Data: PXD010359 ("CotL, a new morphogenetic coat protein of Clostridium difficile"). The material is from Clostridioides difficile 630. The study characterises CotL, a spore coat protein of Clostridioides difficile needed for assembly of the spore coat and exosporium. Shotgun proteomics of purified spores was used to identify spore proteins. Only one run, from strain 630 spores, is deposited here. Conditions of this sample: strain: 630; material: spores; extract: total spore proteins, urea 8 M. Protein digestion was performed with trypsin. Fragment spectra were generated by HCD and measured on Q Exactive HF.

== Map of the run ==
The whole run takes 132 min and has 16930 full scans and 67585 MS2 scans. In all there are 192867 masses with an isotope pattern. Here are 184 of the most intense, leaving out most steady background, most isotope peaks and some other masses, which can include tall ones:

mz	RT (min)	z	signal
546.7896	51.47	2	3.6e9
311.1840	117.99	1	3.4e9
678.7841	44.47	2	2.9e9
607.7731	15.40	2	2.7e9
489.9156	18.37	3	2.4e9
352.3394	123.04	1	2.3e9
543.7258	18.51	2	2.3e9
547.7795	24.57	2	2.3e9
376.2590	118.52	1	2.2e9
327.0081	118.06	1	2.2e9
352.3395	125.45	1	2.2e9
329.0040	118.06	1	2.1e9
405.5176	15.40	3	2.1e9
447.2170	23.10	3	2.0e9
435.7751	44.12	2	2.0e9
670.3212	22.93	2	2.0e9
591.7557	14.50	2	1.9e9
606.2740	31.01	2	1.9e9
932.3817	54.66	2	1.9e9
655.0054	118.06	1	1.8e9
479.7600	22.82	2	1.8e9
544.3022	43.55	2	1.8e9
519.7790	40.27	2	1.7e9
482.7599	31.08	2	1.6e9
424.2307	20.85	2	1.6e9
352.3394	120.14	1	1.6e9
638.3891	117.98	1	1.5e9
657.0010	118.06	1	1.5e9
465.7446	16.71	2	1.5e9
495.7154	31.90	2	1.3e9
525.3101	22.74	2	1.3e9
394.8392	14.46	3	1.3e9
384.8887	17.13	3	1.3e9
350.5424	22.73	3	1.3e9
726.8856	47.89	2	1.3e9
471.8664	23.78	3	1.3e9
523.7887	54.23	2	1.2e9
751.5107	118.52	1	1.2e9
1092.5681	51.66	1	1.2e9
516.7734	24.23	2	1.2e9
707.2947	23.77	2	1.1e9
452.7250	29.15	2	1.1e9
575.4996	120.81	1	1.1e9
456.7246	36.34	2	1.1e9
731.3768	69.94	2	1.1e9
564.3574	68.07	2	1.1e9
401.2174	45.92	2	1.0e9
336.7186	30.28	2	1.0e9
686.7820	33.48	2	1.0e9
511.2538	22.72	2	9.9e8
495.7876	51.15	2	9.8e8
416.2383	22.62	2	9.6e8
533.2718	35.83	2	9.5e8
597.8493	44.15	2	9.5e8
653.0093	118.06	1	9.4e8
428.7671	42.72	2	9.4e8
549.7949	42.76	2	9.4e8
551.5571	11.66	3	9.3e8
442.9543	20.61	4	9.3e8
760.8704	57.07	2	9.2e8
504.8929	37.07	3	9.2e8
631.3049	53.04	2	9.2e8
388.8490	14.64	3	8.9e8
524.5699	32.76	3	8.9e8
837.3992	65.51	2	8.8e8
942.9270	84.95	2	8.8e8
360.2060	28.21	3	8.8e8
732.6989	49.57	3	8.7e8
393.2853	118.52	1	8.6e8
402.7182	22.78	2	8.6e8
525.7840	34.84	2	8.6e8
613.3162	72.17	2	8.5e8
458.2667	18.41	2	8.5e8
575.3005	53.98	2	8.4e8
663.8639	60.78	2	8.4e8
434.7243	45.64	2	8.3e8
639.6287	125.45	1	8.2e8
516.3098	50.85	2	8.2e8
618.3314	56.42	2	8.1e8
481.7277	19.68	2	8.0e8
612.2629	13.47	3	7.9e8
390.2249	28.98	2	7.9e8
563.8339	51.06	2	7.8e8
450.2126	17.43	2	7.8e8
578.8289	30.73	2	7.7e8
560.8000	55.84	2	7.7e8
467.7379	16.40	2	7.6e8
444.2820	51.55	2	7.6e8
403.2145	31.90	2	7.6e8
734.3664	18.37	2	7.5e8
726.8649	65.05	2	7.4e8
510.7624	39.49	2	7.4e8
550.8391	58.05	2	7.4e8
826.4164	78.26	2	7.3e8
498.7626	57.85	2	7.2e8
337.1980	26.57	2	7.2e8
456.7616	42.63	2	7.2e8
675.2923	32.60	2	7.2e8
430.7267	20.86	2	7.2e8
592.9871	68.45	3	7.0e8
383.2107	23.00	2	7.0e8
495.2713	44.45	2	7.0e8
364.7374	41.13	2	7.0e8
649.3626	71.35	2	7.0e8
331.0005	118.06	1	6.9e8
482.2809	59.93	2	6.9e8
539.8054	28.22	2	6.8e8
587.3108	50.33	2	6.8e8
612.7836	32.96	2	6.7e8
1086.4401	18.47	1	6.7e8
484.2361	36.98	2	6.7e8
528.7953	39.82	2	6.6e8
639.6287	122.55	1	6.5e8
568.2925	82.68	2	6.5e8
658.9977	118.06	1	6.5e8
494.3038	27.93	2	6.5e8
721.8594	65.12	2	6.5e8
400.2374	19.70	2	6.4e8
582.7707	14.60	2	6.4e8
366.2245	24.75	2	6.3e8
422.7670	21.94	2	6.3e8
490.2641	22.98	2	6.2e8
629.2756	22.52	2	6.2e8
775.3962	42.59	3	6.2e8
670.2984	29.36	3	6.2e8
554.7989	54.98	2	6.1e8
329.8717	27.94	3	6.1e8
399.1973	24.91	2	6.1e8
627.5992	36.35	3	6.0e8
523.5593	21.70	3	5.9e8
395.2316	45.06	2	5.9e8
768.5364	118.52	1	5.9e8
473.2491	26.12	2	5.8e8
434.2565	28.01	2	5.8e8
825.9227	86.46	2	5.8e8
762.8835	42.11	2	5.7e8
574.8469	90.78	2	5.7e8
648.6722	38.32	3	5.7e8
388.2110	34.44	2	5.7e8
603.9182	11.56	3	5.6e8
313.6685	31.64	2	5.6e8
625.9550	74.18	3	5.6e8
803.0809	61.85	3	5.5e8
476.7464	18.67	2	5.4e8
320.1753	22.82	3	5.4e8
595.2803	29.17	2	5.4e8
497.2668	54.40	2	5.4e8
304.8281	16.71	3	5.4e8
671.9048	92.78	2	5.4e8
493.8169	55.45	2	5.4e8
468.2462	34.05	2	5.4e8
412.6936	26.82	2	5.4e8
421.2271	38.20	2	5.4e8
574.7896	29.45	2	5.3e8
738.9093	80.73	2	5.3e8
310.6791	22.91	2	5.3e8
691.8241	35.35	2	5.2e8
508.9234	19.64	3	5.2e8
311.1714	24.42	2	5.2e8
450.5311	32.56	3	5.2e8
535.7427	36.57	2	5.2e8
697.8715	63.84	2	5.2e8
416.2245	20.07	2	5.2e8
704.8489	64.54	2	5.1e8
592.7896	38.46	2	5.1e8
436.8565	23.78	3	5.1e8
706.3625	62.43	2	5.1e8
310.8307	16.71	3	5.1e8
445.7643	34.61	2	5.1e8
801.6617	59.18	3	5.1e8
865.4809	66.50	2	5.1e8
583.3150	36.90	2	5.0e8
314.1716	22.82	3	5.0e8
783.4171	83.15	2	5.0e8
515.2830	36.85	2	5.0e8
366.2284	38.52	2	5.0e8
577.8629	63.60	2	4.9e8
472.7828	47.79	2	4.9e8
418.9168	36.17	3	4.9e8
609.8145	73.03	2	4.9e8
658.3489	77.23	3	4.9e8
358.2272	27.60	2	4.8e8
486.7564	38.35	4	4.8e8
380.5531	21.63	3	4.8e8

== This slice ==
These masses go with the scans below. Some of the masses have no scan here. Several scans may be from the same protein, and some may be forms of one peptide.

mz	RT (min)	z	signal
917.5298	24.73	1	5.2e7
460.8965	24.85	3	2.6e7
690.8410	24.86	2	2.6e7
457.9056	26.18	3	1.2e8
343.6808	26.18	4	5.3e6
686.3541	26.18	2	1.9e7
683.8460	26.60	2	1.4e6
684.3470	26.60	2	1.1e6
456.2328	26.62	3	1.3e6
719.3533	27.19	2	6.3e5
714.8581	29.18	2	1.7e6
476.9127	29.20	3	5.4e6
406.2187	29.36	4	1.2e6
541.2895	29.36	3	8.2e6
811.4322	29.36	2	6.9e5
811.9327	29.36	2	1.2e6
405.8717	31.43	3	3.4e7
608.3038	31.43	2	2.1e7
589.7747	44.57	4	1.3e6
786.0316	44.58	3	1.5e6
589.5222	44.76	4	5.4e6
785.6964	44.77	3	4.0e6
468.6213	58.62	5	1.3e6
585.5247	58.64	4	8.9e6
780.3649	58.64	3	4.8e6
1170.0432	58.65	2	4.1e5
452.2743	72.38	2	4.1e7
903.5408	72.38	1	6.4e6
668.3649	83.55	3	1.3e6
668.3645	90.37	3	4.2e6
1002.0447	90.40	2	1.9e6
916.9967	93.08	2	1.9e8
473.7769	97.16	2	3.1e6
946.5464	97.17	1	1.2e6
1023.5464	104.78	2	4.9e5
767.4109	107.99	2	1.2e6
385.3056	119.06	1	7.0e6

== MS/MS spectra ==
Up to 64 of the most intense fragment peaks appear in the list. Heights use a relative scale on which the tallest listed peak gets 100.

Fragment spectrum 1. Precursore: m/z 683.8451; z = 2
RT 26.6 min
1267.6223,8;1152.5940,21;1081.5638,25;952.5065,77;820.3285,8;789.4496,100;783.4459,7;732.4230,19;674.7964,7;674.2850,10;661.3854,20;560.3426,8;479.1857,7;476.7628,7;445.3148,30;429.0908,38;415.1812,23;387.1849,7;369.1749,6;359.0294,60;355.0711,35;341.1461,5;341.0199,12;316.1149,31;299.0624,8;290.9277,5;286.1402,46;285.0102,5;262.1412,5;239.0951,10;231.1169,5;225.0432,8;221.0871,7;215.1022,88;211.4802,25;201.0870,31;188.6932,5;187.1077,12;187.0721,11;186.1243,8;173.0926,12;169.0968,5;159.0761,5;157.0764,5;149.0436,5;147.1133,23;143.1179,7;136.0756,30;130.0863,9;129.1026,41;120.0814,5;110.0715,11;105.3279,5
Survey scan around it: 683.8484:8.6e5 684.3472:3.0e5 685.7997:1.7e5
Assignments:
147.1133  y1
445.3148  y4
560.3426  y5
661.3854  y6
732.4230  y7
789.4496  y8
952.5065  y9
476.7628  y9(2+)
1081.5638  y10
1152.5940  y11
1267.6223  y12
215.1022  b2
286.1402  b3
415.1812  b4
129.1026  y1-H2O
130.0863  y1-NH3
187.1077  a2
159.0761  internal DA-CO
173.0926  internal AT
186.1243  internal GK
187.0721  internal DA
201.0870  internal AE
316.1149  internal DAE
136.0756  Imm-Y
Putative peptide: VDAEYGATDGKLK (secure)
Source protein: Rubrerythrin (CD630_15240, Q18C45)

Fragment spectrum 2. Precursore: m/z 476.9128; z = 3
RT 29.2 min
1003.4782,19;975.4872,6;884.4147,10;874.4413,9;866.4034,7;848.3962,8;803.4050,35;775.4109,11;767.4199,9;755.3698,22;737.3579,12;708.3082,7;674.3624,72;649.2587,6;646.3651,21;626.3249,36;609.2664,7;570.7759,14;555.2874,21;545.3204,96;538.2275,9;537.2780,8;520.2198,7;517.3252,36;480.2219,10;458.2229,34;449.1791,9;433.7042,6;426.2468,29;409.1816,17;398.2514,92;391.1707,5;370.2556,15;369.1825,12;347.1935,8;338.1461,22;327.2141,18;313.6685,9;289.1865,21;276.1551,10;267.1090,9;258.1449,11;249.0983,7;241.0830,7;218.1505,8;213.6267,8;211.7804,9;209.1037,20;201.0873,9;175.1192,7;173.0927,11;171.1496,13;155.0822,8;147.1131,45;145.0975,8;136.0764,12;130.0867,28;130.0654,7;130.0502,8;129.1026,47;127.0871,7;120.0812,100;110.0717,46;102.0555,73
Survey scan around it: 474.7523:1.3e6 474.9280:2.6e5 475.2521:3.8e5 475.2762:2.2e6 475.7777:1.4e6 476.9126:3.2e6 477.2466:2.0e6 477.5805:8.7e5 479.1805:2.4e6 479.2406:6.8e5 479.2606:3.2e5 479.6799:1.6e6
Assignments:
147.1131  y1
218.1505  y2
289.1865  y3
145.0975  y3(2+)
426.2468  y4
213.6267  y4(2+)
555.2874  y5
626.3249  y6
313.6685  y6(2+)
755.3698  y7
884.4147  y8
327.2141  b2
398.2514  b3
545.3204  b4
674.3624  b5
803.4050  b6
874.4413  b7
1003.4782  b8
570.7759  b9(2+)
129.1026  y1-H2O
130.0867  y1-NH3
537.2780  y5-H2O
737.3579  y7-H2O
369.1825  y7-H2O(2+)
866.4034  y8-H2O
433.7042  y8-H2O(2+)
370.2556  a3
517.3252  a4
646.3651  a5
775.4109  a6
975.4872  a8
173.0927  internal EA-CO
201.0873  internal EA
209.1037  internal HA
249.0983  internal EH-H2O
267.1090  internal EH
338.1461  internal AEH
409.1816  internal AEHA
102.0555  Imm-E
110.0717  Imm-H
120.0812  Imm-F
Putative peptide: [+57.0215]-RIAFEEAEHAAK (favoured)
Source protein: Rubrerythrin (CD630_15240, Q18C45), if the peptide is right

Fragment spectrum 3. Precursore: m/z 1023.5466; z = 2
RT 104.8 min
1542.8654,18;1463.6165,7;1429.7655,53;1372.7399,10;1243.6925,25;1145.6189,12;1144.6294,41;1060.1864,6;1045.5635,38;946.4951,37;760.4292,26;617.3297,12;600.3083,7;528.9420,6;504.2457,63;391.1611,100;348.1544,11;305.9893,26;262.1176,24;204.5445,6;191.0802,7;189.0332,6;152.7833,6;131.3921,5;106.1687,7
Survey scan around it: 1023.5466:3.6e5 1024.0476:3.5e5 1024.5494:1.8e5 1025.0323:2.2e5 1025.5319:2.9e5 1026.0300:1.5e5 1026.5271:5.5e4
Assignments:
760.4292  y6
946.4951  y8
1045.5635  y9
1144.6294  y10
1243.6925  y11
1372.7399  y12
1429.7655  y13
1542.8654  y14
191.0802  b1
262.1176  b2
391.1611  b3
504.2457  b4
617.3297  b5
Putative peptide: [+43.0058]-FAELLGEVVVADTKENLR (probable)
Source protein: Rubrerythrin (CD630_15240, Q18C45)

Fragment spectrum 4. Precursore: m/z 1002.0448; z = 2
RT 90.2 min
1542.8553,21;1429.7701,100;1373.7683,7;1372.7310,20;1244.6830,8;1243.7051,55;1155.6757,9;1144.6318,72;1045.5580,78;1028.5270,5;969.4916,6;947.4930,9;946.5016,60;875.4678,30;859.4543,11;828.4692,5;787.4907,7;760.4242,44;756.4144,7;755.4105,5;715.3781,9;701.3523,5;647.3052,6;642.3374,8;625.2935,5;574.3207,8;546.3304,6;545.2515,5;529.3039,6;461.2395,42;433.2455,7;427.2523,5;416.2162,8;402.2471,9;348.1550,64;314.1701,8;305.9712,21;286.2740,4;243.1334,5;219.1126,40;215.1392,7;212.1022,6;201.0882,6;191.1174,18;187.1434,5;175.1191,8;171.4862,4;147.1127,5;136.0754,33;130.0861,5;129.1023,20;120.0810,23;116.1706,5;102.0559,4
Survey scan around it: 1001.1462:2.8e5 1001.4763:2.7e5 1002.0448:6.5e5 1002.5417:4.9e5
Compared with scan 3, the neutral mass is about 43.00 Da lighter. Shared peaks include that scan's y6, y8, y9, y10, y11, y12, y13 and y14. Moved by the same mass: scan 3's b2 to 219.1126, b3 to 348.1550, b4 to 461.2395, b5 to 574.3207.
Assignments:
175.1191  y1
402.2471  y3
760.4242  y6
875.4678  y7
946.5016  y8
1045.5580  y9
1144.6318  y10
1243.7051  y11
1372.7310  y12
1429.7701  y13
715.3781  y13(2+)
1542.8553  y14
828.4692  y15(2+)
219.1126  b2
348.1550  b3
461.2395  b4
574.3207  b5
859.4543  b8
1028.5270  y9-NH3
191.1174  a2
433.2455  a4
546.3304  a5
201.0882  internal AE
215.1392  internal EL-CO
243.1334  internal EL
314.1701  internal AEL
416.2162  internal ADTK
427.2523  internal AELL
102.0559  Imm-E
120.0810  Imm-F
Putative peptide: FAELLGEVVVADTKENLR (secure)
Source protein: Rubrerythrin (CD630_15240, Q18C45)

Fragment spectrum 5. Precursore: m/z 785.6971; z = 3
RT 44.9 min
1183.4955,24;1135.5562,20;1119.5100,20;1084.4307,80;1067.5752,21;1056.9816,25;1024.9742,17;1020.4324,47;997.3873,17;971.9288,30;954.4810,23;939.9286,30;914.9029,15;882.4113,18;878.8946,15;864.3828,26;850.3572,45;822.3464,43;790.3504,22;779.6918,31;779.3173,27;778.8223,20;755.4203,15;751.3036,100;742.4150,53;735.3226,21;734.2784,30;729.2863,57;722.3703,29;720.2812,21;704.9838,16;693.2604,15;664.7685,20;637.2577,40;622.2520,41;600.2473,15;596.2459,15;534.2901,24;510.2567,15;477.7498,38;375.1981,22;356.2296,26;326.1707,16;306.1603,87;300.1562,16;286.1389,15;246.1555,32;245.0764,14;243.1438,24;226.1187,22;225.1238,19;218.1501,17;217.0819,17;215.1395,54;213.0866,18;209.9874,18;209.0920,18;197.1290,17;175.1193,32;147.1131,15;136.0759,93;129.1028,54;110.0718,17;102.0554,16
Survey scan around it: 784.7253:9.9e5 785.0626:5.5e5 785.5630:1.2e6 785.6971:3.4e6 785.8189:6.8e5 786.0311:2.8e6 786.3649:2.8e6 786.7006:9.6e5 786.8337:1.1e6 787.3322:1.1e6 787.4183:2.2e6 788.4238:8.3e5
Assignments:
175.1193  y1
246.1555  y2
375.1981  y3
596.2459  y9(2+)
822.3464  y13(2+)
878.8946  y14(2+)
971.9288  y16(2+)
1056.9816  y18(2+)
704.9838  y18(3+)
300.1562  b3
637.2577  y10-NH3(2+)
790.3504  y13-CH4SO(2+)
939.9286  y16-CH4SO(2+)
1024.9742  y18-CH4SO(2+)
225.1238  b2-H2O
510.2567  b5-H2O
102.0554  a1
215.1395  a2
779.6918  prec-H2O(3+)
286.1389  internal GLD
110.0718  Imm-H
Putative peptide: ELGLDAIHDTVHEM[+15.9949]C[+57.0215]KDEAR (probable)
Source protein: Rubrerythrin (CD630_15240, Q18C45)

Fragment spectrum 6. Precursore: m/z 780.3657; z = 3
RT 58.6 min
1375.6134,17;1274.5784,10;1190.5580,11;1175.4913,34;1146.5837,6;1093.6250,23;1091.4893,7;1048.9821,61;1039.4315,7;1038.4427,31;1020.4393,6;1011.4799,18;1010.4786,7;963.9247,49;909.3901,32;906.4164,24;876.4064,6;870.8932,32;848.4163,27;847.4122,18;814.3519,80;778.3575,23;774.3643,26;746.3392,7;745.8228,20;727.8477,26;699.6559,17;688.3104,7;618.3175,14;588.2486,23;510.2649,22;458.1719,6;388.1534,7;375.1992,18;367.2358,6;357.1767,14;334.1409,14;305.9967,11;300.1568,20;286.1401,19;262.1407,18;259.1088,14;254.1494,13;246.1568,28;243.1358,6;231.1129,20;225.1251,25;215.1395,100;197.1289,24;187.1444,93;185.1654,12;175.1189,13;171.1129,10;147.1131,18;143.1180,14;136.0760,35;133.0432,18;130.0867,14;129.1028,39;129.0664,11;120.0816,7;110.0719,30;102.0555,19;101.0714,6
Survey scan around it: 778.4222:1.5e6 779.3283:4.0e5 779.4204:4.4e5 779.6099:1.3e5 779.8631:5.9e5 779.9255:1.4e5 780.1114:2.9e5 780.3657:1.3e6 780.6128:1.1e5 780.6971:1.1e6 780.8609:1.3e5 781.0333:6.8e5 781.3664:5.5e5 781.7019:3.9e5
Relative to scan 5, this peptide measures about 15.99 Da lighter. Shared peaks include scan 5's b3, y1, y2 and y3. Moved by the same mass, divided by the ion's charge: scan 5's y9(2+) to 588.2486, y13(2+) to 814.3519, y14(2+) to 870.8932, y16(2+) to 963.9247, y18(2+) to 1048.9821.
Assignments:
175.1189  y1
246.1568  y2
375.1992  y3
618.3175  y5
778.3575  y6
909.3901  y7
1038.4427  y8
1175.4913  y9
588.2486  y9(2+)
1274.5784  y10
1375.6134  y11
688.3104  y11(2+)
745.8228  y12(2+)
814.3519  y13(2+)
870.8932  y14(2+)
906.4164  y15(2+)
963.9247  y16(2+)
1048.9821  y18(2+)
699.6559  y18(3+)
243.1358  b2
300.1568  b3
1020.4393  y8-H2O
1011.4799  y17-H2O(2+)
225.1251  b2-H2O
510.2649  b5-H2O
1146.5837  b11-H2O
102.0555  a1
215.1395  a2
774.3643  prec-H2O(3+)
143.1180  internal LG-CO
171.1129  internal LG
286.1401  internal GLD
357.1767  internal GLDA
110.0719  Imm-H
133.0432  Imm-C(cam)
Putative peptide: ELGLDAIHDTVHEMC[+57.0215]KDEAR (secure)
Source protein: Rubrerythrin (CD630_15240, Q18C45)

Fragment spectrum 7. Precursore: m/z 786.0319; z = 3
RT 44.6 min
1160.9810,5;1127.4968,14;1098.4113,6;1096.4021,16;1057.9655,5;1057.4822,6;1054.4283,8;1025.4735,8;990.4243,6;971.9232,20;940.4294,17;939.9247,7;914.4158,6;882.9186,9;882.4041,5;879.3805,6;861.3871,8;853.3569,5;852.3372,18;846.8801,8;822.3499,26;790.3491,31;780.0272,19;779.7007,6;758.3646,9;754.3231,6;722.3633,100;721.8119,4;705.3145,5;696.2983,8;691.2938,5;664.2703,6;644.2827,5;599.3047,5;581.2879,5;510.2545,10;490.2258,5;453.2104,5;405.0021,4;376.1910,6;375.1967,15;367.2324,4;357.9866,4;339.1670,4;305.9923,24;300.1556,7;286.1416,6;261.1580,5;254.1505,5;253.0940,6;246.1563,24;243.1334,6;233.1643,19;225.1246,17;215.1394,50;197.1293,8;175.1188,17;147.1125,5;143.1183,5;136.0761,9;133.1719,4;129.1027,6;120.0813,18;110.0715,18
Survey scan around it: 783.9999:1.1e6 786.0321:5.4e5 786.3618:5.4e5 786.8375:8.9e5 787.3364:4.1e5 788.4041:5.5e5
Assignments:
175.1188  y1
246.1563  y2
375.1967  y3
490.2258  y4
1054.4283  y8
822.3499  y13(2+)
914.4158  y15(2+)
971.9232  y16(2+)
243.1334  b2
300.1556  b3
599.3047  b6
861.3871  y7-CH4SO
1127.4968  y9-CH4SO
790.3491  y13-CH4SO(2+)
939.9247  y16-CH4SO(2+)
225.1246  b2-H2O
510.2545  b5-H2O
581.2879  b6-H2O
215.1394  a2
780.0272  prec-NH3(3+)
286.1416  internal GLD
453.2104  internal HDTV
110.0715  Imm-H
940.4294  y16-CH4SO(2+) M+1
Putative peptide: ELGLDAIHDTVHEM[+15.9949]C[+57.0215]KDEAR isolated at M+1 (secure)
Source protein: Rubrerythrin (CD630_15240, Q18C45)

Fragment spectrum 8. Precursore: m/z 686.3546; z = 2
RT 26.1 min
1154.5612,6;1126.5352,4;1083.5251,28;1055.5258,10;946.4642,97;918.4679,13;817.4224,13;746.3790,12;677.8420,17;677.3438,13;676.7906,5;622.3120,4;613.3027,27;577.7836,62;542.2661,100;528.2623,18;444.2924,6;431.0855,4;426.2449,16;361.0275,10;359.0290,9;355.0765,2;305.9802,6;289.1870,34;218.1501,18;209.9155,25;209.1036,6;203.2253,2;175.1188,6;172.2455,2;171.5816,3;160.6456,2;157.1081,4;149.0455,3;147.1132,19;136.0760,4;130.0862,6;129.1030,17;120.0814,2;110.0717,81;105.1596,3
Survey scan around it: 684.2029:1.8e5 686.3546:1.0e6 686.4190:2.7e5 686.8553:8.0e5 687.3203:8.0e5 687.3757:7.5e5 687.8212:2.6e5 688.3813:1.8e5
Assignments:
147.1132  y1
218.1501  y2
289.1870  y3
426.2449  y4
746.3790  b6
817.4224  b7
946.4642  b8
1083.5251  b9
542.2661  b9(2+)
1154.5612  b10
577.7836  b10(2+)
613.3027  b11(2+)
129.1030  y1-H2O
130.0862  y1-NH3
918.4679  a8
1055.5258  a9
677.3438  prec-H2O(2+)
677.8420  prec-NH3(2+)
209.1036  internal HA
110.0717  Imm-H
120.0814  Imm-F
Putative peptide: RIAFEEAEHAAK (secure)
Source protein: Rubrerythrin (CD630_15240, Q18C45)

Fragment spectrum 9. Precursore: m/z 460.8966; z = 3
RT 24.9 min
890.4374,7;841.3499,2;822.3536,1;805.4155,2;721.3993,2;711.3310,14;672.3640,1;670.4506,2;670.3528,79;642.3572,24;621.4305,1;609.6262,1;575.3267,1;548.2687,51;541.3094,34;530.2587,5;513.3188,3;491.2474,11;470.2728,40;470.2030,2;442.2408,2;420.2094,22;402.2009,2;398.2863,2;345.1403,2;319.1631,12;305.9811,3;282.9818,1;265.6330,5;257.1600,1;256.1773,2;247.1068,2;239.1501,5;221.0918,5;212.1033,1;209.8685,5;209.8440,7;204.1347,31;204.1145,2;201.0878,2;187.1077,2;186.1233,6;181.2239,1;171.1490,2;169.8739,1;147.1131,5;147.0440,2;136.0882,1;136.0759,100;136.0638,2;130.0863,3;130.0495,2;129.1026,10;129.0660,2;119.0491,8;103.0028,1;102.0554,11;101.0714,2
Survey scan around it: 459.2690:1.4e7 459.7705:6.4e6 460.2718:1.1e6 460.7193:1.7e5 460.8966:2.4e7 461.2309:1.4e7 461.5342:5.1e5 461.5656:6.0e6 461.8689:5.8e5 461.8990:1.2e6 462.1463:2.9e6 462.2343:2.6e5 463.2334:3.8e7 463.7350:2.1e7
Assignments:
147.1131  y1
204.1347  y2
319.1631  y3
420.2094  y4
491.2474  y5
548.2687  y6
711.3310  y7
256.1773  b2
470.2728  b4
541.3094  b5
670.3528  b6
890.4374  b8
129.1026  y1-H2O
130.0863  y1-NH3
186.1233  y2-H2O
187.1077  y2-NH3
402.2009  y4-H2O
530.2587  y6-H2O
265.6330  y6-H2O(2+)
239.1501  b2-NH3
513.3188  a5
642.3572  a6
101.0714  internal GA-CO
129.0660  internal GA
201.0878  internal AE
221.0918  internal YG
345.1403  internal GATD
442.2408  internal RVDA
102.0554  Imm-E
136.0759  Imm-Y
Putative peptide: VRVDAEYGATDGK (secure)
Source protein: Rubrerythrin (CD630_15240, Q18C45)

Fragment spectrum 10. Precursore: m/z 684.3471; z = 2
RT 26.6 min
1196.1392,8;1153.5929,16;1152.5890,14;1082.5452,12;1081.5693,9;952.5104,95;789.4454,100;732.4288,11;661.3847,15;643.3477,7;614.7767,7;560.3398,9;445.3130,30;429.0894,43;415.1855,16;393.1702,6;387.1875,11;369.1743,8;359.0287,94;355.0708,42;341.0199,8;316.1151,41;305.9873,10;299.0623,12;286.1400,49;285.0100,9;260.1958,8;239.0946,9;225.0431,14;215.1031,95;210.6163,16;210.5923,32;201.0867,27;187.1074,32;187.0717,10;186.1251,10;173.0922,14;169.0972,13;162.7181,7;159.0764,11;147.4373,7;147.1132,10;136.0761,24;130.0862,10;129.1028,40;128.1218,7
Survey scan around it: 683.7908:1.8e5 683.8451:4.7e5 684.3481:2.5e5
Assignments:
147.1132  y1
260.1958  y2
445.3130  y4
560.3398  y5
661.3847  y6
732.4288  y7
789.4454  y8
952.5104  y9
1152.5890  y11
215.1031  b2
286.1400  b3
415.1855  b4
129.1028  y1-H2O
130.0862  y1-NH3
187.1074  a2
387.1875  a4
159.0764  internal DA-CO
173.0922  internal AT
186.1251  internal GK
187.0717  internal DA
201.0867  internal AE
316.1151  internal DAE
136.0761  Imm-Y
1153.5929  y11 M+1
Putative peptide: VDAEYGATDGKLK isolated at M+1 (secure)
Source protein: Rubrerythrin (CD630_15240, Q18C45)

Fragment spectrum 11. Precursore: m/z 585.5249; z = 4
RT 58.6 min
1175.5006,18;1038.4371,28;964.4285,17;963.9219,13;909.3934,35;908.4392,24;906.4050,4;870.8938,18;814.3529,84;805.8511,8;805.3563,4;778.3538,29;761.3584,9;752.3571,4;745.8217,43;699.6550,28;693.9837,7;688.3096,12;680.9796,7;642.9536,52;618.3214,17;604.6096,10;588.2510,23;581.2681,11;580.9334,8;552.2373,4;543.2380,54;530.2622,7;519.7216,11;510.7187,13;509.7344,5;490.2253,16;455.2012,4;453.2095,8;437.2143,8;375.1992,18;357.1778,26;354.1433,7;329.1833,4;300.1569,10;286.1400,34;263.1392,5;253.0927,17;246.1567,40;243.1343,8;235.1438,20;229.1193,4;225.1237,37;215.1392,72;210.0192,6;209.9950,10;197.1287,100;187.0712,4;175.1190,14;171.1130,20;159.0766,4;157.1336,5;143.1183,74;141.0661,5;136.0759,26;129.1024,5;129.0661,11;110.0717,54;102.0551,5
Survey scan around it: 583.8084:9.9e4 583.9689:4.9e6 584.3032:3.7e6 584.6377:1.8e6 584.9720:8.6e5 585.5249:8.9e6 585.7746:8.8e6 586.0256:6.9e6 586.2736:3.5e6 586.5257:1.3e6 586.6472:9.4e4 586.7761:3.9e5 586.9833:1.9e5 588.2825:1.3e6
Same neutral mass as scan 6, in a different charge state and at about the same time. The peaks in common include that scan's y9(2+), y11(2+), y12(2+), y13(2+), y14(2+), y15(2+), y16(2+) and y18(3+).
Assignments:
175.1190  y1
246.1567  y2
375.1992  y3
490.2253  y4
618.3214  y5
778.3538  y6
909.3934  y7
455.2012  y7(2+)
1038.4371  y8
519.7216  y8(2+)
1175.5006  y9
588.2510  y9(2+)
688.3096  y11(2+)
745.8217  y12(2+)
814.3529  y13(2+)
543.2380  y13(3+)
870.8938  y14(2+)
580.9334  y14(3+)
906.4050  y15(2+)
604.6096  y15(3+)
963.9219  y16(2+)
642.9536  y16(3+)
699.6550  y18(3+)
243.1343  b2
300.1569  b3
510.7187  y8-H2O(2+)
225.1237  b2-H2O
102.0551  a1
215.1392  a2
581.2681  prec-NH3(4+)
143.1183  internal LG-CO
159.0766  internal DA-CO
171.1130  internal LG
187.0712  internal DA
229.1193  internal LD
253.0927  internal HD
286.1400  internal GLD
354.1433  internal HDT
357.1778  internal GLDA
437.2143  internal DAIH
453.2095  internal HDTV
110.0717  Imm-H
964.4285  y16(2+) M+1
Putative peptide: ELGLDAIHDTVHEMC[+57.0215]KDEAR (secure)
Source protein: Rubrerythrin (CD630_15240, Q18C45)

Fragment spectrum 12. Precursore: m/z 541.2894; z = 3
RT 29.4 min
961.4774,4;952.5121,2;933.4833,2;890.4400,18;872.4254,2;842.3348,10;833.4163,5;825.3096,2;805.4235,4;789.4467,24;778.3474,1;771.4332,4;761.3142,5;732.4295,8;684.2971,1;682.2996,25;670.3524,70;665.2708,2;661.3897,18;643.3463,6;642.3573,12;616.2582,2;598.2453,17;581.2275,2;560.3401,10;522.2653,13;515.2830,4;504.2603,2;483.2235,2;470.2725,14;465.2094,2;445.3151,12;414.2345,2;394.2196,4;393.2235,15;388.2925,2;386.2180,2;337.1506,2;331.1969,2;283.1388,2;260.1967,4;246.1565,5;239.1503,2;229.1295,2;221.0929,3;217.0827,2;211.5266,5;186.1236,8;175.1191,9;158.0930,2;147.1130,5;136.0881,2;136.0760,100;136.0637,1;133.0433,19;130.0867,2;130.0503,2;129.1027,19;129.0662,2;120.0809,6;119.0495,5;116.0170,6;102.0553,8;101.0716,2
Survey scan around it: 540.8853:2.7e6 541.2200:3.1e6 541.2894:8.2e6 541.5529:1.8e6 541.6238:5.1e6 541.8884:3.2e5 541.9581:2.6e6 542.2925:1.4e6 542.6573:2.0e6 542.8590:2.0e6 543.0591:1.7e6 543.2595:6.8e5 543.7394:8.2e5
Relative to scan 9, the neutral mass is about 241.18 Da heavier. Shared peaks include that scan's b4, b6, b8 and y1. Moved by the same mass: that scan's y2 to 445.3151 (y4 here), y3 to 560.3401 (y5 here), y4 to 661.3897 (y6 here), y5 to 732.4295 (y7 here), y6 to 789.4467 (y8 here).
Assignments:
147.1130  y1
260.1967  y2
388.2925  y3
445.3151  y4
560.3401  y5
661.3897  y6
331.1969  y6(2+)
732.4295  y7
789.4467  y8
952.5121  y9
470.2725  b4
670.3524  b6
833.4163  b7
890.4400  b8
961.4774  b9
129.1027  y1-H2O
130.0867  y1-NH3
771.4332  y8-H2O
386.2180  y8-H2O(2+)
239.1503  b2-NH3
120.0809  b2-NH3(2+)
872.4254  b8-H2O
642.3573  a6
805.4235  a7
933.4833  a9
101.0716  internal GA-CO
129.0662  internal GA
186.1236  internal GK
217.0827  internal TD
221.0929  internal YG
414.2345  internal DGKL
102.0553  Imm-E
136.0760  Imm-Y
Putative peptide: VRVDAEYGATDGKLK (secure)
Source protein: Rubrerythrin (CD630_15240, Q18C45)

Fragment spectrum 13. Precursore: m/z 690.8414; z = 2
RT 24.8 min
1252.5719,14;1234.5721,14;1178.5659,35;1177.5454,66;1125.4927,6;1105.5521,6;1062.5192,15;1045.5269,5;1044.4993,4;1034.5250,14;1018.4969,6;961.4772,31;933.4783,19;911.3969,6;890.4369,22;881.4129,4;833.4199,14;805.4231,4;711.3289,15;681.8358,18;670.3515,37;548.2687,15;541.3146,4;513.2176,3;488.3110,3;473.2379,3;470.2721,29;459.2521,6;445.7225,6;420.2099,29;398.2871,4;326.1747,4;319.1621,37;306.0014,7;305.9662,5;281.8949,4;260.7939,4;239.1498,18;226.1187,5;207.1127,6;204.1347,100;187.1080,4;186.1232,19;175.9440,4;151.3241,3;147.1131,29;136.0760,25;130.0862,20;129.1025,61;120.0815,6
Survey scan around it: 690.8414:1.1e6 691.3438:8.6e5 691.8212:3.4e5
Same neutral mass as scan 9, in a different charge state and at about the same time. Recurring here: that scan's b6, b8, y1, y2, y3, y4, y6 and y7.
Assignments:
147.1131  y1
204.1347  y2
319.1621  y3
420.2099  y4
548.2687  y6
711.3289  y7
470.2721  b4
541.3146  b5
670.3515  b6
833.4199  b7
890.4369  b8
445.7225  b8(2+)
961.4772  b9
1062.5192  b10
1177.5454  b11
1234.5721  b12
129.1025  y1-H2O
130.0862  y1-NH3
186.1232  y2-H2O
187.1080  y2-NH3
473.2379  y5-H2O
239.1498  b2-NH3
1044.4993  b10-H2O
805.4231  a7
933.4783  a9
1034.5250  a10
681.8358  prec-H2O(2+)
136.0760  Imm-Y
Putative peptide: VRVDAEYGATDGK (secure)
Source protein: Rubrerythrin (CD630_15240, Q18C45)

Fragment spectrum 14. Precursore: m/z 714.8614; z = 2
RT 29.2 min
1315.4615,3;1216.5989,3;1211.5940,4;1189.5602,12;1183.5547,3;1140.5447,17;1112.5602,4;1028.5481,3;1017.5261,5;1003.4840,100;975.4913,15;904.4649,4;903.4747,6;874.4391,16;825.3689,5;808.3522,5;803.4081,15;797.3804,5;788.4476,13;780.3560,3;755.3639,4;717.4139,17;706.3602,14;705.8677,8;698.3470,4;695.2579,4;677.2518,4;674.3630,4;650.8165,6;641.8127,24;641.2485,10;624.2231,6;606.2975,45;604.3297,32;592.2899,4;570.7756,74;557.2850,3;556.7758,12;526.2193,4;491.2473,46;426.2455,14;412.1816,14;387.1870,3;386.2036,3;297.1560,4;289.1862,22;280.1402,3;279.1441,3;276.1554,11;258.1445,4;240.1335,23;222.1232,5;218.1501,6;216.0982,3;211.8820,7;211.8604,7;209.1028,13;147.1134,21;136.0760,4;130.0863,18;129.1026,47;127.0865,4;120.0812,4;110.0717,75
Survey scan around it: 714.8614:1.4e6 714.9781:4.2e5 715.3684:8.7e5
Assignments:
147.1134  y1
218.1501  y2
289.1862  y3
426.2455  y4
755.3639  y7
674.3630  b5
803.4081  b6
874.4391  b7
1003.4840  b8
1140.5447  b9
570.7756  b9(2+)
1211.5940  b10
606.2975  b10(2+)
641.8127  b11(2+)
129.1026  y1-H2O
130.0863  y1-NH3
975.4913  a8
705.8677  prec-H2O(2+)
706.3602  prec-NH3(2+)
209.1028  internal HA
280.1402  internal HAA
110.0717  Imm-H
120.0812  Imm-F
Putative peptide: [+57.0215]-RIAFEEAEHAAK (outside chance); or RIAFE[+57.0215]EAEHAAK (outside chance)
Localization is not certain.
Source protein: Rubrerythrin (CD630_15240, Q18C45), if the peptide is right

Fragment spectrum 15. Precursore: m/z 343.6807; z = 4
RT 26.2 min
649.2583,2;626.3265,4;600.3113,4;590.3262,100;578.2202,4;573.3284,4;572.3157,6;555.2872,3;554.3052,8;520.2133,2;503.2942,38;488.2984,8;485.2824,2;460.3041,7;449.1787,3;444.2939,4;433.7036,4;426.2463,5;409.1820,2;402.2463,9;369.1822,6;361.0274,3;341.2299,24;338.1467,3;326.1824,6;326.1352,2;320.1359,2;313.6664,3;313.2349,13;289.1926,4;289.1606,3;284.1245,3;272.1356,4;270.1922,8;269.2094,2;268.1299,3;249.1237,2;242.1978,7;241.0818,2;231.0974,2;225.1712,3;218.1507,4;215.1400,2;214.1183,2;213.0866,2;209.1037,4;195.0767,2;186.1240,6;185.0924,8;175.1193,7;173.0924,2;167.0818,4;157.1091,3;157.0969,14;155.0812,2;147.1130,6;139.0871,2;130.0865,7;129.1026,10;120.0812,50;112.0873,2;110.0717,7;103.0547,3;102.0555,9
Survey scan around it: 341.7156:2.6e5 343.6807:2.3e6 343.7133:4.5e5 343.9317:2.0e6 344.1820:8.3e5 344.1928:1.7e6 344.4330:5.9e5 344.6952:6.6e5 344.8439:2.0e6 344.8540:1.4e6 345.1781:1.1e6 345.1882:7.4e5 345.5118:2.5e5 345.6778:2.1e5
The same neutral mass as scan 8, in a different charge state and at about the same time. Shared peaks include that scan's y1, y2 and y4.
Assignments:
147.1130  y1
218.1507  y2
426.2463  y4
555.2872  y5
626.3265  y6
313.6664  y6(2+)
270.1922  b2
341.2299  b3
488.2984  b4
129.1026  y1-H2O
130.0865  y1-NH3
369.1822  y7-H2O(2+)
433.7036  y8-H2O(2+)
600.3113  b5-NH3
242.1978  a2
313.2349  a3
460.3041  a4
320.1359  internal AEH-H2O
338.1467  internal AEH
409.1820  internal AEHA
102.0555  Imm-E
110.0717  Imm-H
112.0873  Imm-R-NH3
120.0812  Imm-F
Putative peptide: RIAFEEAEHAAK (secure)
Source protein: Rubrerythrin (CD630_15240, Q18C45)

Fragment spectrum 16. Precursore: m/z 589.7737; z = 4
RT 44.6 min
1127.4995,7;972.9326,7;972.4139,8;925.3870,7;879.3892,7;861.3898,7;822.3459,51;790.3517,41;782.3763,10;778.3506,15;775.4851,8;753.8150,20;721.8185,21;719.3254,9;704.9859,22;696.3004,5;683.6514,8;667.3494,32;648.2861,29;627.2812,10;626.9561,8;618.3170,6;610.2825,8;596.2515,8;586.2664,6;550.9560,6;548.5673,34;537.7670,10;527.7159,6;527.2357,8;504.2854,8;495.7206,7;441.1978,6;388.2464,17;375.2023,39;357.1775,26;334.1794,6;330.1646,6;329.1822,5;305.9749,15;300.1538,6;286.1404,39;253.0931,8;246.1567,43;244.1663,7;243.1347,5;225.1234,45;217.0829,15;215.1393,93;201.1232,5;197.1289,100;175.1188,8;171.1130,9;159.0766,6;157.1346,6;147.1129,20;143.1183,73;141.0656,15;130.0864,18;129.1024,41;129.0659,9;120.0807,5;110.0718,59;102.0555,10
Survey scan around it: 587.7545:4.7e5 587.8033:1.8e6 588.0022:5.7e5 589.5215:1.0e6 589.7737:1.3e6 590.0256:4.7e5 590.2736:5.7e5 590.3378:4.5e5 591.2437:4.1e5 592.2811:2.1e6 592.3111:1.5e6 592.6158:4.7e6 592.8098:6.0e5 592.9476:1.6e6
Assignments:
175.1188  y1
246.1567  y2
375.2023  y3
618.3170  y5
778.3506  y6
925.3870  y7
527.7159  y8(2+)
596.2515  y9(2+)
696.3004  y11(2+)
753.8150  y12(2+)
822.3459  y13(2+)
548.5673  y13(3+)
586.2664  y14(3+)
648.2861  y16(3+)
704.9859  y18(3+)
243.1347  b2
300.1538  b3
861.3898  y7-CH4SO
495.7206  y8-CH4SO(2+)
721.8185  y12-CH4SO(2+)
790.3517  y13-CH4SO(2+)
225.1234  b2-H2O
102.0555  a1
215.1393  a2
143.1183  internal LG-CO
171.1130  internal LG
201.1232  internal TV
217.0829  internal DT
253.0931  internal HD
286.1404  internal GLD
357.1775  internal GLDA
110.0718  Imm-H
Putative peptide: ELGLDAIHDTVHEM[+15.9949]C[+57.0215]KDEAR isolated at M+1 (secure)
Source protein: Rubrerythrin (CD630_15240, Q18C45)

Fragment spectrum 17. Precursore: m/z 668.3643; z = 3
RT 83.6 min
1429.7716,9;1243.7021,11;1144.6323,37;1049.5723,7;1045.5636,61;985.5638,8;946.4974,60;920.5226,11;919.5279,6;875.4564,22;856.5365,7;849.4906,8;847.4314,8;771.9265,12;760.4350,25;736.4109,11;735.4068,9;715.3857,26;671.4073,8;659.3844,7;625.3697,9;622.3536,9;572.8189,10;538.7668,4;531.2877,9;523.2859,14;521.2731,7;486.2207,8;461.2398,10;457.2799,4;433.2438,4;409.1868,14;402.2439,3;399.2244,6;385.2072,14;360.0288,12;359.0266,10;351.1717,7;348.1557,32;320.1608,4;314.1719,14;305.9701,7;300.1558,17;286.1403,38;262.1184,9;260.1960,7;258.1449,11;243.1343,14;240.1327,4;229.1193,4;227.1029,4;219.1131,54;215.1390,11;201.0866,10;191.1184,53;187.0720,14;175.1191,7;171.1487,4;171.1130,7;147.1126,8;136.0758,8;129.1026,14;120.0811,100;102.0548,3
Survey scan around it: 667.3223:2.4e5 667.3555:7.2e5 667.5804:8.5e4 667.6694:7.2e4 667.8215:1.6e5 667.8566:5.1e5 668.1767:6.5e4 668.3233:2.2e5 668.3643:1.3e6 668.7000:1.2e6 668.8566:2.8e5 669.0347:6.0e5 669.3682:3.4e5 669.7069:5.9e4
Same neutral mass as scan 4, in a different charge state, but 7 min earlier. Shared peaks include scan 4's y6, y7, y8, y9, y10, y11, y13 and y13(2+).
Assignments:
175.1191  y1
402.2439  y3
531.2877  y4
659.3844  y5
760.4350  y6
875.4564  y7
946.4974  y8
1045.5636  y9
523.2859  y9(2+)
1144.6323  y10
572.8189  y10(2+)
1243.7021  y11
622.3536  y11(2+)
1429.7716  y13
715.3857  y13(2+)
771.9265  y14(2+)
219.1131  b2
348.1557  b3
461.2398  b4
191.1184  a2
320.1608  a3
433.2438  a4
171.1130  internal LG
187.0720  internal GE
201.0866  internal AE
215.1390  internal EL-CO
229.1193  internal EV
240.1327  internal KE-H2O
243.1343  internal EL
258.1449  internal KE
286.1403  internal GEV
300.1558  internal LGE
314.1719  internal AEL
385.2072  internal GEVV
399.2244  internal LGEV
102.0548  Imm-E
120.0811  Imm-F
Putative peptide: FAELLGEVVVADTKENLR (secure)
Source protein: Rubrerythrin (CD630_15240, Q18C45)

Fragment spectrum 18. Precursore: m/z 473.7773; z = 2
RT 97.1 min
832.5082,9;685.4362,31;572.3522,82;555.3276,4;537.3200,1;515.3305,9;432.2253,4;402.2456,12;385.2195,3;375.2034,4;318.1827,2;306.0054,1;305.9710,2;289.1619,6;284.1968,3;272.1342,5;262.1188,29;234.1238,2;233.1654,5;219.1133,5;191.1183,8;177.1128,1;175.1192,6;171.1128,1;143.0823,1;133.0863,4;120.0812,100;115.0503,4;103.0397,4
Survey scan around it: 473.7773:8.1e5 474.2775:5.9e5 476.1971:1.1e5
Assignments:
175.1192  y1
289.1619  y2
402.2456  y3
515.3305  y4
572.3522  y5
685.4362  y6
832.5082  y7
115.0503  b1
262.1188  b2
375.2034  b3
432.2253  b4
272.1342  y2-NH3
385.2195  y3-NH3
555.3276  y5-NH3
234.1238  a2
171.1128  internal LG
284.1968  internal LGL
318.1827  internal FLG
120.0812  Imm-F
Putative peptide: [+43.0058]-AFLGLLNR (probable)
Source protein: Rubrerythrin (CD630_15240, Q18C45)

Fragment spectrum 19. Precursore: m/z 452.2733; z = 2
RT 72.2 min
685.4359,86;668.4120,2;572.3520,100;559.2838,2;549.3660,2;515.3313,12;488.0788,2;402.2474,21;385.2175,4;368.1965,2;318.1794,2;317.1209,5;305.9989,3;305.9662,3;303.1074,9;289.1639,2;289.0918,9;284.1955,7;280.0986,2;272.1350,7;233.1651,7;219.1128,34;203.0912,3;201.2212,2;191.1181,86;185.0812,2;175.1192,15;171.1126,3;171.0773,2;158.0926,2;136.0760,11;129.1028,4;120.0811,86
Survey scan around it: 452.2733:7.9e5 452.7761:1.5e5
Compared with scan 18, this peptide measures about 43.01 Da lighter. Shared peaks include scan 18's y1, y2, y3, y4, y5 and y6. Shifted by that mass: scan 18's b2 to 219.1128.
Assignments:
175.1192  y1
289.1639  y2
402.2474  y3
515.3313  y4
572.3520  y5
685.4359  y6
219.1128  b2
158.0926  y1-NH3
272.1350  y2-NH3
385.2175  y3-NH3
668.4120  y6-NH3
191.1181  a2
171.1126  internal LG
284.1955  internal LGL
318.1794  internal FLG
120.0811  Imm-F
Putative peptide: AFLGLLNR (secure)
Source protein: Rubrerythrin (CD630_15240, Q18C45)

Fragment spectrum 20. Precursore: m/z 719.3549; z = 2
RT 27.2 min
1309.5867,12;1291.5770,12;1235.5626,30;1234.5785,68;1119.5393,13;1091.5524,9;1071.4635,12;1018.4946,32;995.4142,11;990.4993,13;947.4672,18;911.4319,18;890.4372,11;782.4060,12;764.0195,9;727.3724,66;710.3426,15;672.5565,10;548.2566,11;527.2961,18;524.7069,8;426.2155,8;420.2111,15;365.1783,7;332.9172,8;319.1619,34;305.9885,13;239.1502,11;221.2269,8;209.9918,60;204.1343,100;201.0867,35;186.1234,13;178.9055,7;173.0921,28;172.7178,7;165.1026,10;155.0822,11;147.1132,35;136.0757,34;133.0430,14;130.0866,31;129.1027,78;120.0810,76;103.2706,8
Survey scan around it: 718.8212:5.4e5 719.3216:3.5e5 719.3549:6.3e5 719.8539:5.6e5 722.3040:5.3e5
Assignments:
147.1132  y1
204.1343  y2
319.1619  y3
420.2111  y4
548.2566  y6
527.2961  b4
727.3724  b6
890.4372  b7
947.4672  b8
1018.4946  b9
1119.5393  b10
1234.5785  b11
1291.5770  b12
129.1027  y1-H2O
130.0866  y1-NH3
186.1234  y2-H2O
239.1502  b2-NH3
990.4993  a9
1091.5524  a10
710.3426  prec-H2O(2+)
155.0822  internal AT-H2O
173.0921  internal AT
201.0867  internal AE
136.0757  Imm-Y
Putative peptide: VRVD[+57.0215]AEYGATDGK (uncertain); or [+57.0215]-VRVDAEYGATDGK (outside chance)
Localization is not certain.
Source protein: Rubrerythrin (CD630_15240, Q18C45), if the peptide is right

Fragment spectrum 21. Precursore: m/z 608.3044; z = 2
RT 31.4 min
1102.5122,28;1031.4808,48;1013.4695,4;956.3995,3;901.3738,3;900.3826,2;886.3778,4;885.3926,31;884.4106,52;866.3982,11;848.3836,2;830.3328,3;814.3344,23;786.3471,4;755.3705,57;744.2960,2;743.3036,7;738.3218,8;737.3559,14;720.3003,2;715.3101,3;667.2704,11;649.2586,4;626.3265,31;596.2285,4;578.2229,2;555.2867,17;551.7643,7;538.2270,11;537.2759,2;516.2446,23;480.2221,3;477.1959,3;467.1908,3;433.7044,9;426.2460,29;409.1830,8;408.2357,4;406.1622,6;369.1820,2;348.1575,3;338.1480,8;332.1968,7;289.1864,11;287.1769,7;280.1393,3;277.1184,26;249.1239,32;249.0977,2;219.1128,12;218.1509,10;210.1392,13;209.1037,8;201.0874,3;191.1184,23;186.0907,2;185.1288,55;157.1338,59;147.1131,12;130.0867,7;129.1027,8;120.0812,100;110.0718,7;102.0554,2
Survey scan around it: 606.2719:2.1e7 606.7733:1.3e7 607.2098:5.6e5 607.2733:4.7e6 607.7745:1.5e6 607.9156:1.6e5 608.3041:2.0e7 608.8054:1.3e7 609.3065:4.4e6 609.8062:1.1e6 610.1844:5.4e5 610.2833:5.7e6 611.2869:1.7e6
Against scan 15, the neutral mass is about 156.10 Da lighter. Shared peaks include that scan's y1, y2, y4, y5 and y6. Shifted by that mass: scan 15's b3 to 185.1288 (b2 here), b4 to 332.1968 (b3 here).
Assignments:
147.1131  y1
218.1509  y2
289.1864  y3
426.2460  y4
555.2867  y5
626.3265  y6
755.3705  y7
884.4106  y8
1031.4808  y9
516.2446  y9(2+)
1102.5122  y10
551.7643  y10(2+)
185.1288  b2
332.1968  b3
129.1027  y1-H2O
130.0867  y1-NH3
408.2357  y4-H2O
537.2759  y5-H2O
737.3559  y7-H2O
369.1820  y7-H2O(2+)
866.3982  y8-H2O
433.7044  y8-H2O(2+)
1013.4695  y9-H2O
157.1338  a2
191.1184  internal AF-CO
201.0874  internal EA
209.1037  internal HA
219.1128  internal AF
249.1239  internal FE-CO
277.1184  internal FE
280.1393  internal HAA
338.1480  internal AEH
348.1575  internal AFE
406.1622  internal FEE
409.1830  internal AEHA
467.1908  internal EAEH
477.1959  internal AFEE
102.0554  Imm-E
110.0718  Imm-H
120.0812  Imm-F
Putative peptide: IAFEEAEHAAK (secure)
Source protein: Rubrerythrin (CD630_15240, Q18C45)

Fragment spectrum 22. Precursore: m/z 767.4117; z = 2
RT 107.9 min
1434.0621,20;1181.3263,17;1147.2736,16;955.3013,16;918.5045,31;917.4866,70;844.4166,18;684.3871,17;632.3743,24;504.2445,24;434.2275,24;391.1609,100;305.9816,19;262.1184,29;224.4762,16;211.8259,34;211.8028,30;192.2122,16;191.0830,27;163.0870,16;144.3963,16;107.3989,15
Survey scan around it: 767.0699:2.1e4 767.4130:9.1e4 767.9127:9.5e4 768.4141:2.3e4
Assignments:
434.2275  y4
917.4866  y9
191.0830  b1
262.1184  b2
391.1609  b3
504.2445  b4
163.0870  a1
Putative peptide: [+43.0058]-FAELLGEVVVADTK (uncertain)
Source protein: Rubrerythrin (CD630_15240, Q18C45), if the peptide is right

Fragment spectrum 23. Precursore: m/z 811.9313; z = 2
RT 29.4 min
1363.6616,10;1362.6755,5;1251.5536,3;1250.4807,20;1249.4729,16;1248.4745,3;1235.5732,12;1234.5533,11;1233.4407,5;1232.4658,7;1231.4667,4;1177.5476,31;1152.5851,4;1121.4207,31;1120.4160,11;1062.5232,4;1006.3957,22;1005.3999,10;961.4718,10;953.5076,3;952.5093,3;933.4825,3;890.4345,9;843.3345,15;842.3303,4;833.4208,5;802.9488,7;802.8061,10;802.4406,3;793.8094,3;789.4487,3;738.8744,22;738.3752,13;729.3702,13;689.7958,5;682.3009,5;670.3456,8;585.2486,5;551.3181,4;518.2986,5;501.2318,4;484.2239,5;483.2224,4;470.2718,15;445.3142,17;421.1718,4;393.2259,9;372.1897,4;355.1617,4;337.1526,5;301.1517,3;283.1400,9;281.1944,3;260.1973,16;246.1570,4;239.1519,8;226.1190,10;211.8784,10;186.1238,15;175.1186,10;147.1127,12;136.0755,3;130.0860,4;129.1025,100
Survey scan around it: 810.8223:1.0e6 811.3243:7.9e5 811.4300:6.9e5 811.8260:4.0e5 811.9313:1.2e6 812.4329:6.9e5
Assignments:
147.1127  y1
260.1973  y2
445.3142  y4
789.4487  y8
952.5093  y9
1152.5851  y11
470.2718  b4
670.3456  b6
833.4208  b7
890.4345  b8
961.4718  b9
1062.5232  b10
1177.5476  b11
1234.5533  b12
1362.6755  b13
738.3752  b14(2+)
129.1025  y1-H2O
130.0860  y1-NH3
239.1519  b2-NH3
729.3702  b14-H2O(2+)
933.4825  a9
301.1517  internal DGK
421.1718  internal AEYG
136.0755  Imm-Y
738.8744  b14(2+) M+1
953.5076  y9 M+1
Putative peptide: VRVDAEYGATDGKLK isolated at M+1 (secure)
Source protein: Rubrerythrin (CD630_15240, Q18C45)

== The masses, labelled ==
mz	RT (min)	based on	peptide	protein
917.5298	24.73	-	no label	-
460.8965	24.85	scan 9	VRVDAEYGATDGK	Rubrerythrin (Q18C45)
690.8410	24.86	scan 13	VRVDAEYGATDGK	Rubrerythrin (Q18C45)
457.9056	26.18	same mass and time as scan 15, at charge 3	RIAFEEAEHAAK	Rubrerythrin (Q18C45)
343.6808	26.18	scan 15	RIAFEEAEHAAK	Rubrerythrin (Q18C45)
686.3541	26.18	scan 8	RIAFEEAEHAAK	Rubrerythrin (Q18C45)
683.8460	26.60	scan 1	VDAEYGATDGKLK	Rubrerythrin (Q18C45)
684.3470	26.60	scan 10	VDAEYGATDGKLK isolated at M+1	Rubrerythrin (Q18C45)
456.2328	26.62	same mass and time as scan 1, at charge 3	VDAEYGATDGKLK	Rubrerythrin (Q18C45)
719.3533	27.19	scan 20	VRVD[+57.0215]AEYGATDGK (only a guess)	Rubrerythrin (Q18C45), if the peptide is right
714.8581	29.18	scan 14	[+57.0215]-RIAFEEAEHAAK (only a guess)	Rubrerythrin (Q18C45), if the peptide is right
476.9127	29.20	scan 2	[+57.0215]-RIAFEEAEHAAK (uncertain)	Rubrerythrin (Q18C45), if the peptide is right
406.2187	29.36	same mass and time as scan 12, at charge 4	VRVDAEYGATDGKLK	Rubrerythrin (Q18C45)
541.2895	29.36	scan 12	VRVDAEYGATDGKLK	Rubrerythrin (Q18C45)
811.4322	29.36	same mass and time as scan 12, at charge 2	VRVDAEYGATDGKLK	Rubrerythrin (Q18C45)
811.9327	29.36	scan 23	VRVDAEYGATDGKLK isolated at M+1	Rubrerythrin (Q18C45)
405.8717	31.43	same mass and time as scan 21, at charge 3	IAFEEAEHAAK	Rubrerythrin (Q18C45)
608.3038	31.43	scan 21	IAFEEAEHAAK	Rubrerythrin (Q18C45)
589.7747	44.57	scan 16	ELGLDAIHDTVHEM[+15.9949]C[+57.0215]KDEAR isolated at M+1	Rubrerythrin (Q18C45)
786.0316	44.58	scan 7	ELGLDAIHDTVHEM[+15.9949]C[+57.0215]KDEAR isolated at M+1	Rubrerythrin (Q18C45)
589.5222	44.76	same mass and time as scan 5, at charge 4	ELGLDAIHDTVHEM[+15.9949]C[+57.0215]KDEAR	Rubrerythrin (Q18C45)
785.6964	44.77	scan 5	ELGLDAIHDTVHEM[+15.9949]C[+57.0215]KDEAR	Rubrerythrin (Q18C45)
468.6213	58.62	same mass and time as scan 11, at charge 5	ELGLDAIHDTVHEMC[+57.0215]KDEAR	Rubrerythrin (Q18C45)
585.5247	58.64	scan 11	ELGLDAIHDTVHEMC[+57.0215]KDEAR	Rubrerythrin (Q18C45)
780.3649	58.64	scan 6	ELGLDAIHDTVHEMC[+57.0215]KDEAR	Rubrerythrin (Q18C45)
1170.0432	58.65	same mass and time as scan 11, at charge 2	ELGLDAIHDTVHEMC[+57.0215]KDEAR	Rubrerythrin (Q18C45)
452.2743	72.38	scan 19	AFLGLLNR	Rubrerythrin (Q18C45)
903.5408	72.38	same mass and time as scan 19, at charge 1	AFLGLLNR	Rubrerythrin (Q18C45)
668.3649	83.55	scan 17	FAELLGEVVVADTKENLR	Rubrerythrin (Q18C45)
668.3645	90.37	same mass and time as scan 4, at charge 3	FAELLGEVVVADTKENLR	Rubrerythrin (Q18C45)
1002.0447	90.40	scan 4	FAELLGEVVVADTKENLR	Rubrerythrin (Q18C45)
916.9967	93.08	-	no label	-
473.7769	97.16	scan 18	[+43.0058]-AFLGLLNR	Rubrerythrin (Q18C45)
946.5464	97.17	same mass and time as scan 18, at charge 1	[+43.0058]-AFLGLLNR	Rubrerythrin (Q18C45)
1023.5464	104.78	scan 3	[+43.0058]-FAELLGEVVVADTKENLR	Rubrerythrin (Q18C45)
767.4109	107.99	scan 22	[+43.0058]-FAELLGEVVVADTK (only a guess)	Rubrerythrin (Q18C45), if the peptide is right
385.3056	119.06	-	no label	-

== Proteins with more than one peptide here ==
- Scans 1, 3, 4, 5, 6, 7, 8, 9, 10, 11, 12, 13, 15, 16, 17, 18, 19, 21 and 23: 8 peptides of Rubrerythrin (CD630_15240, Q18C45). These scans cover residues 96-140, 147-166 and 170-177 of its 181 residues. Scans 2, 14, 20 and 22 may belong here too.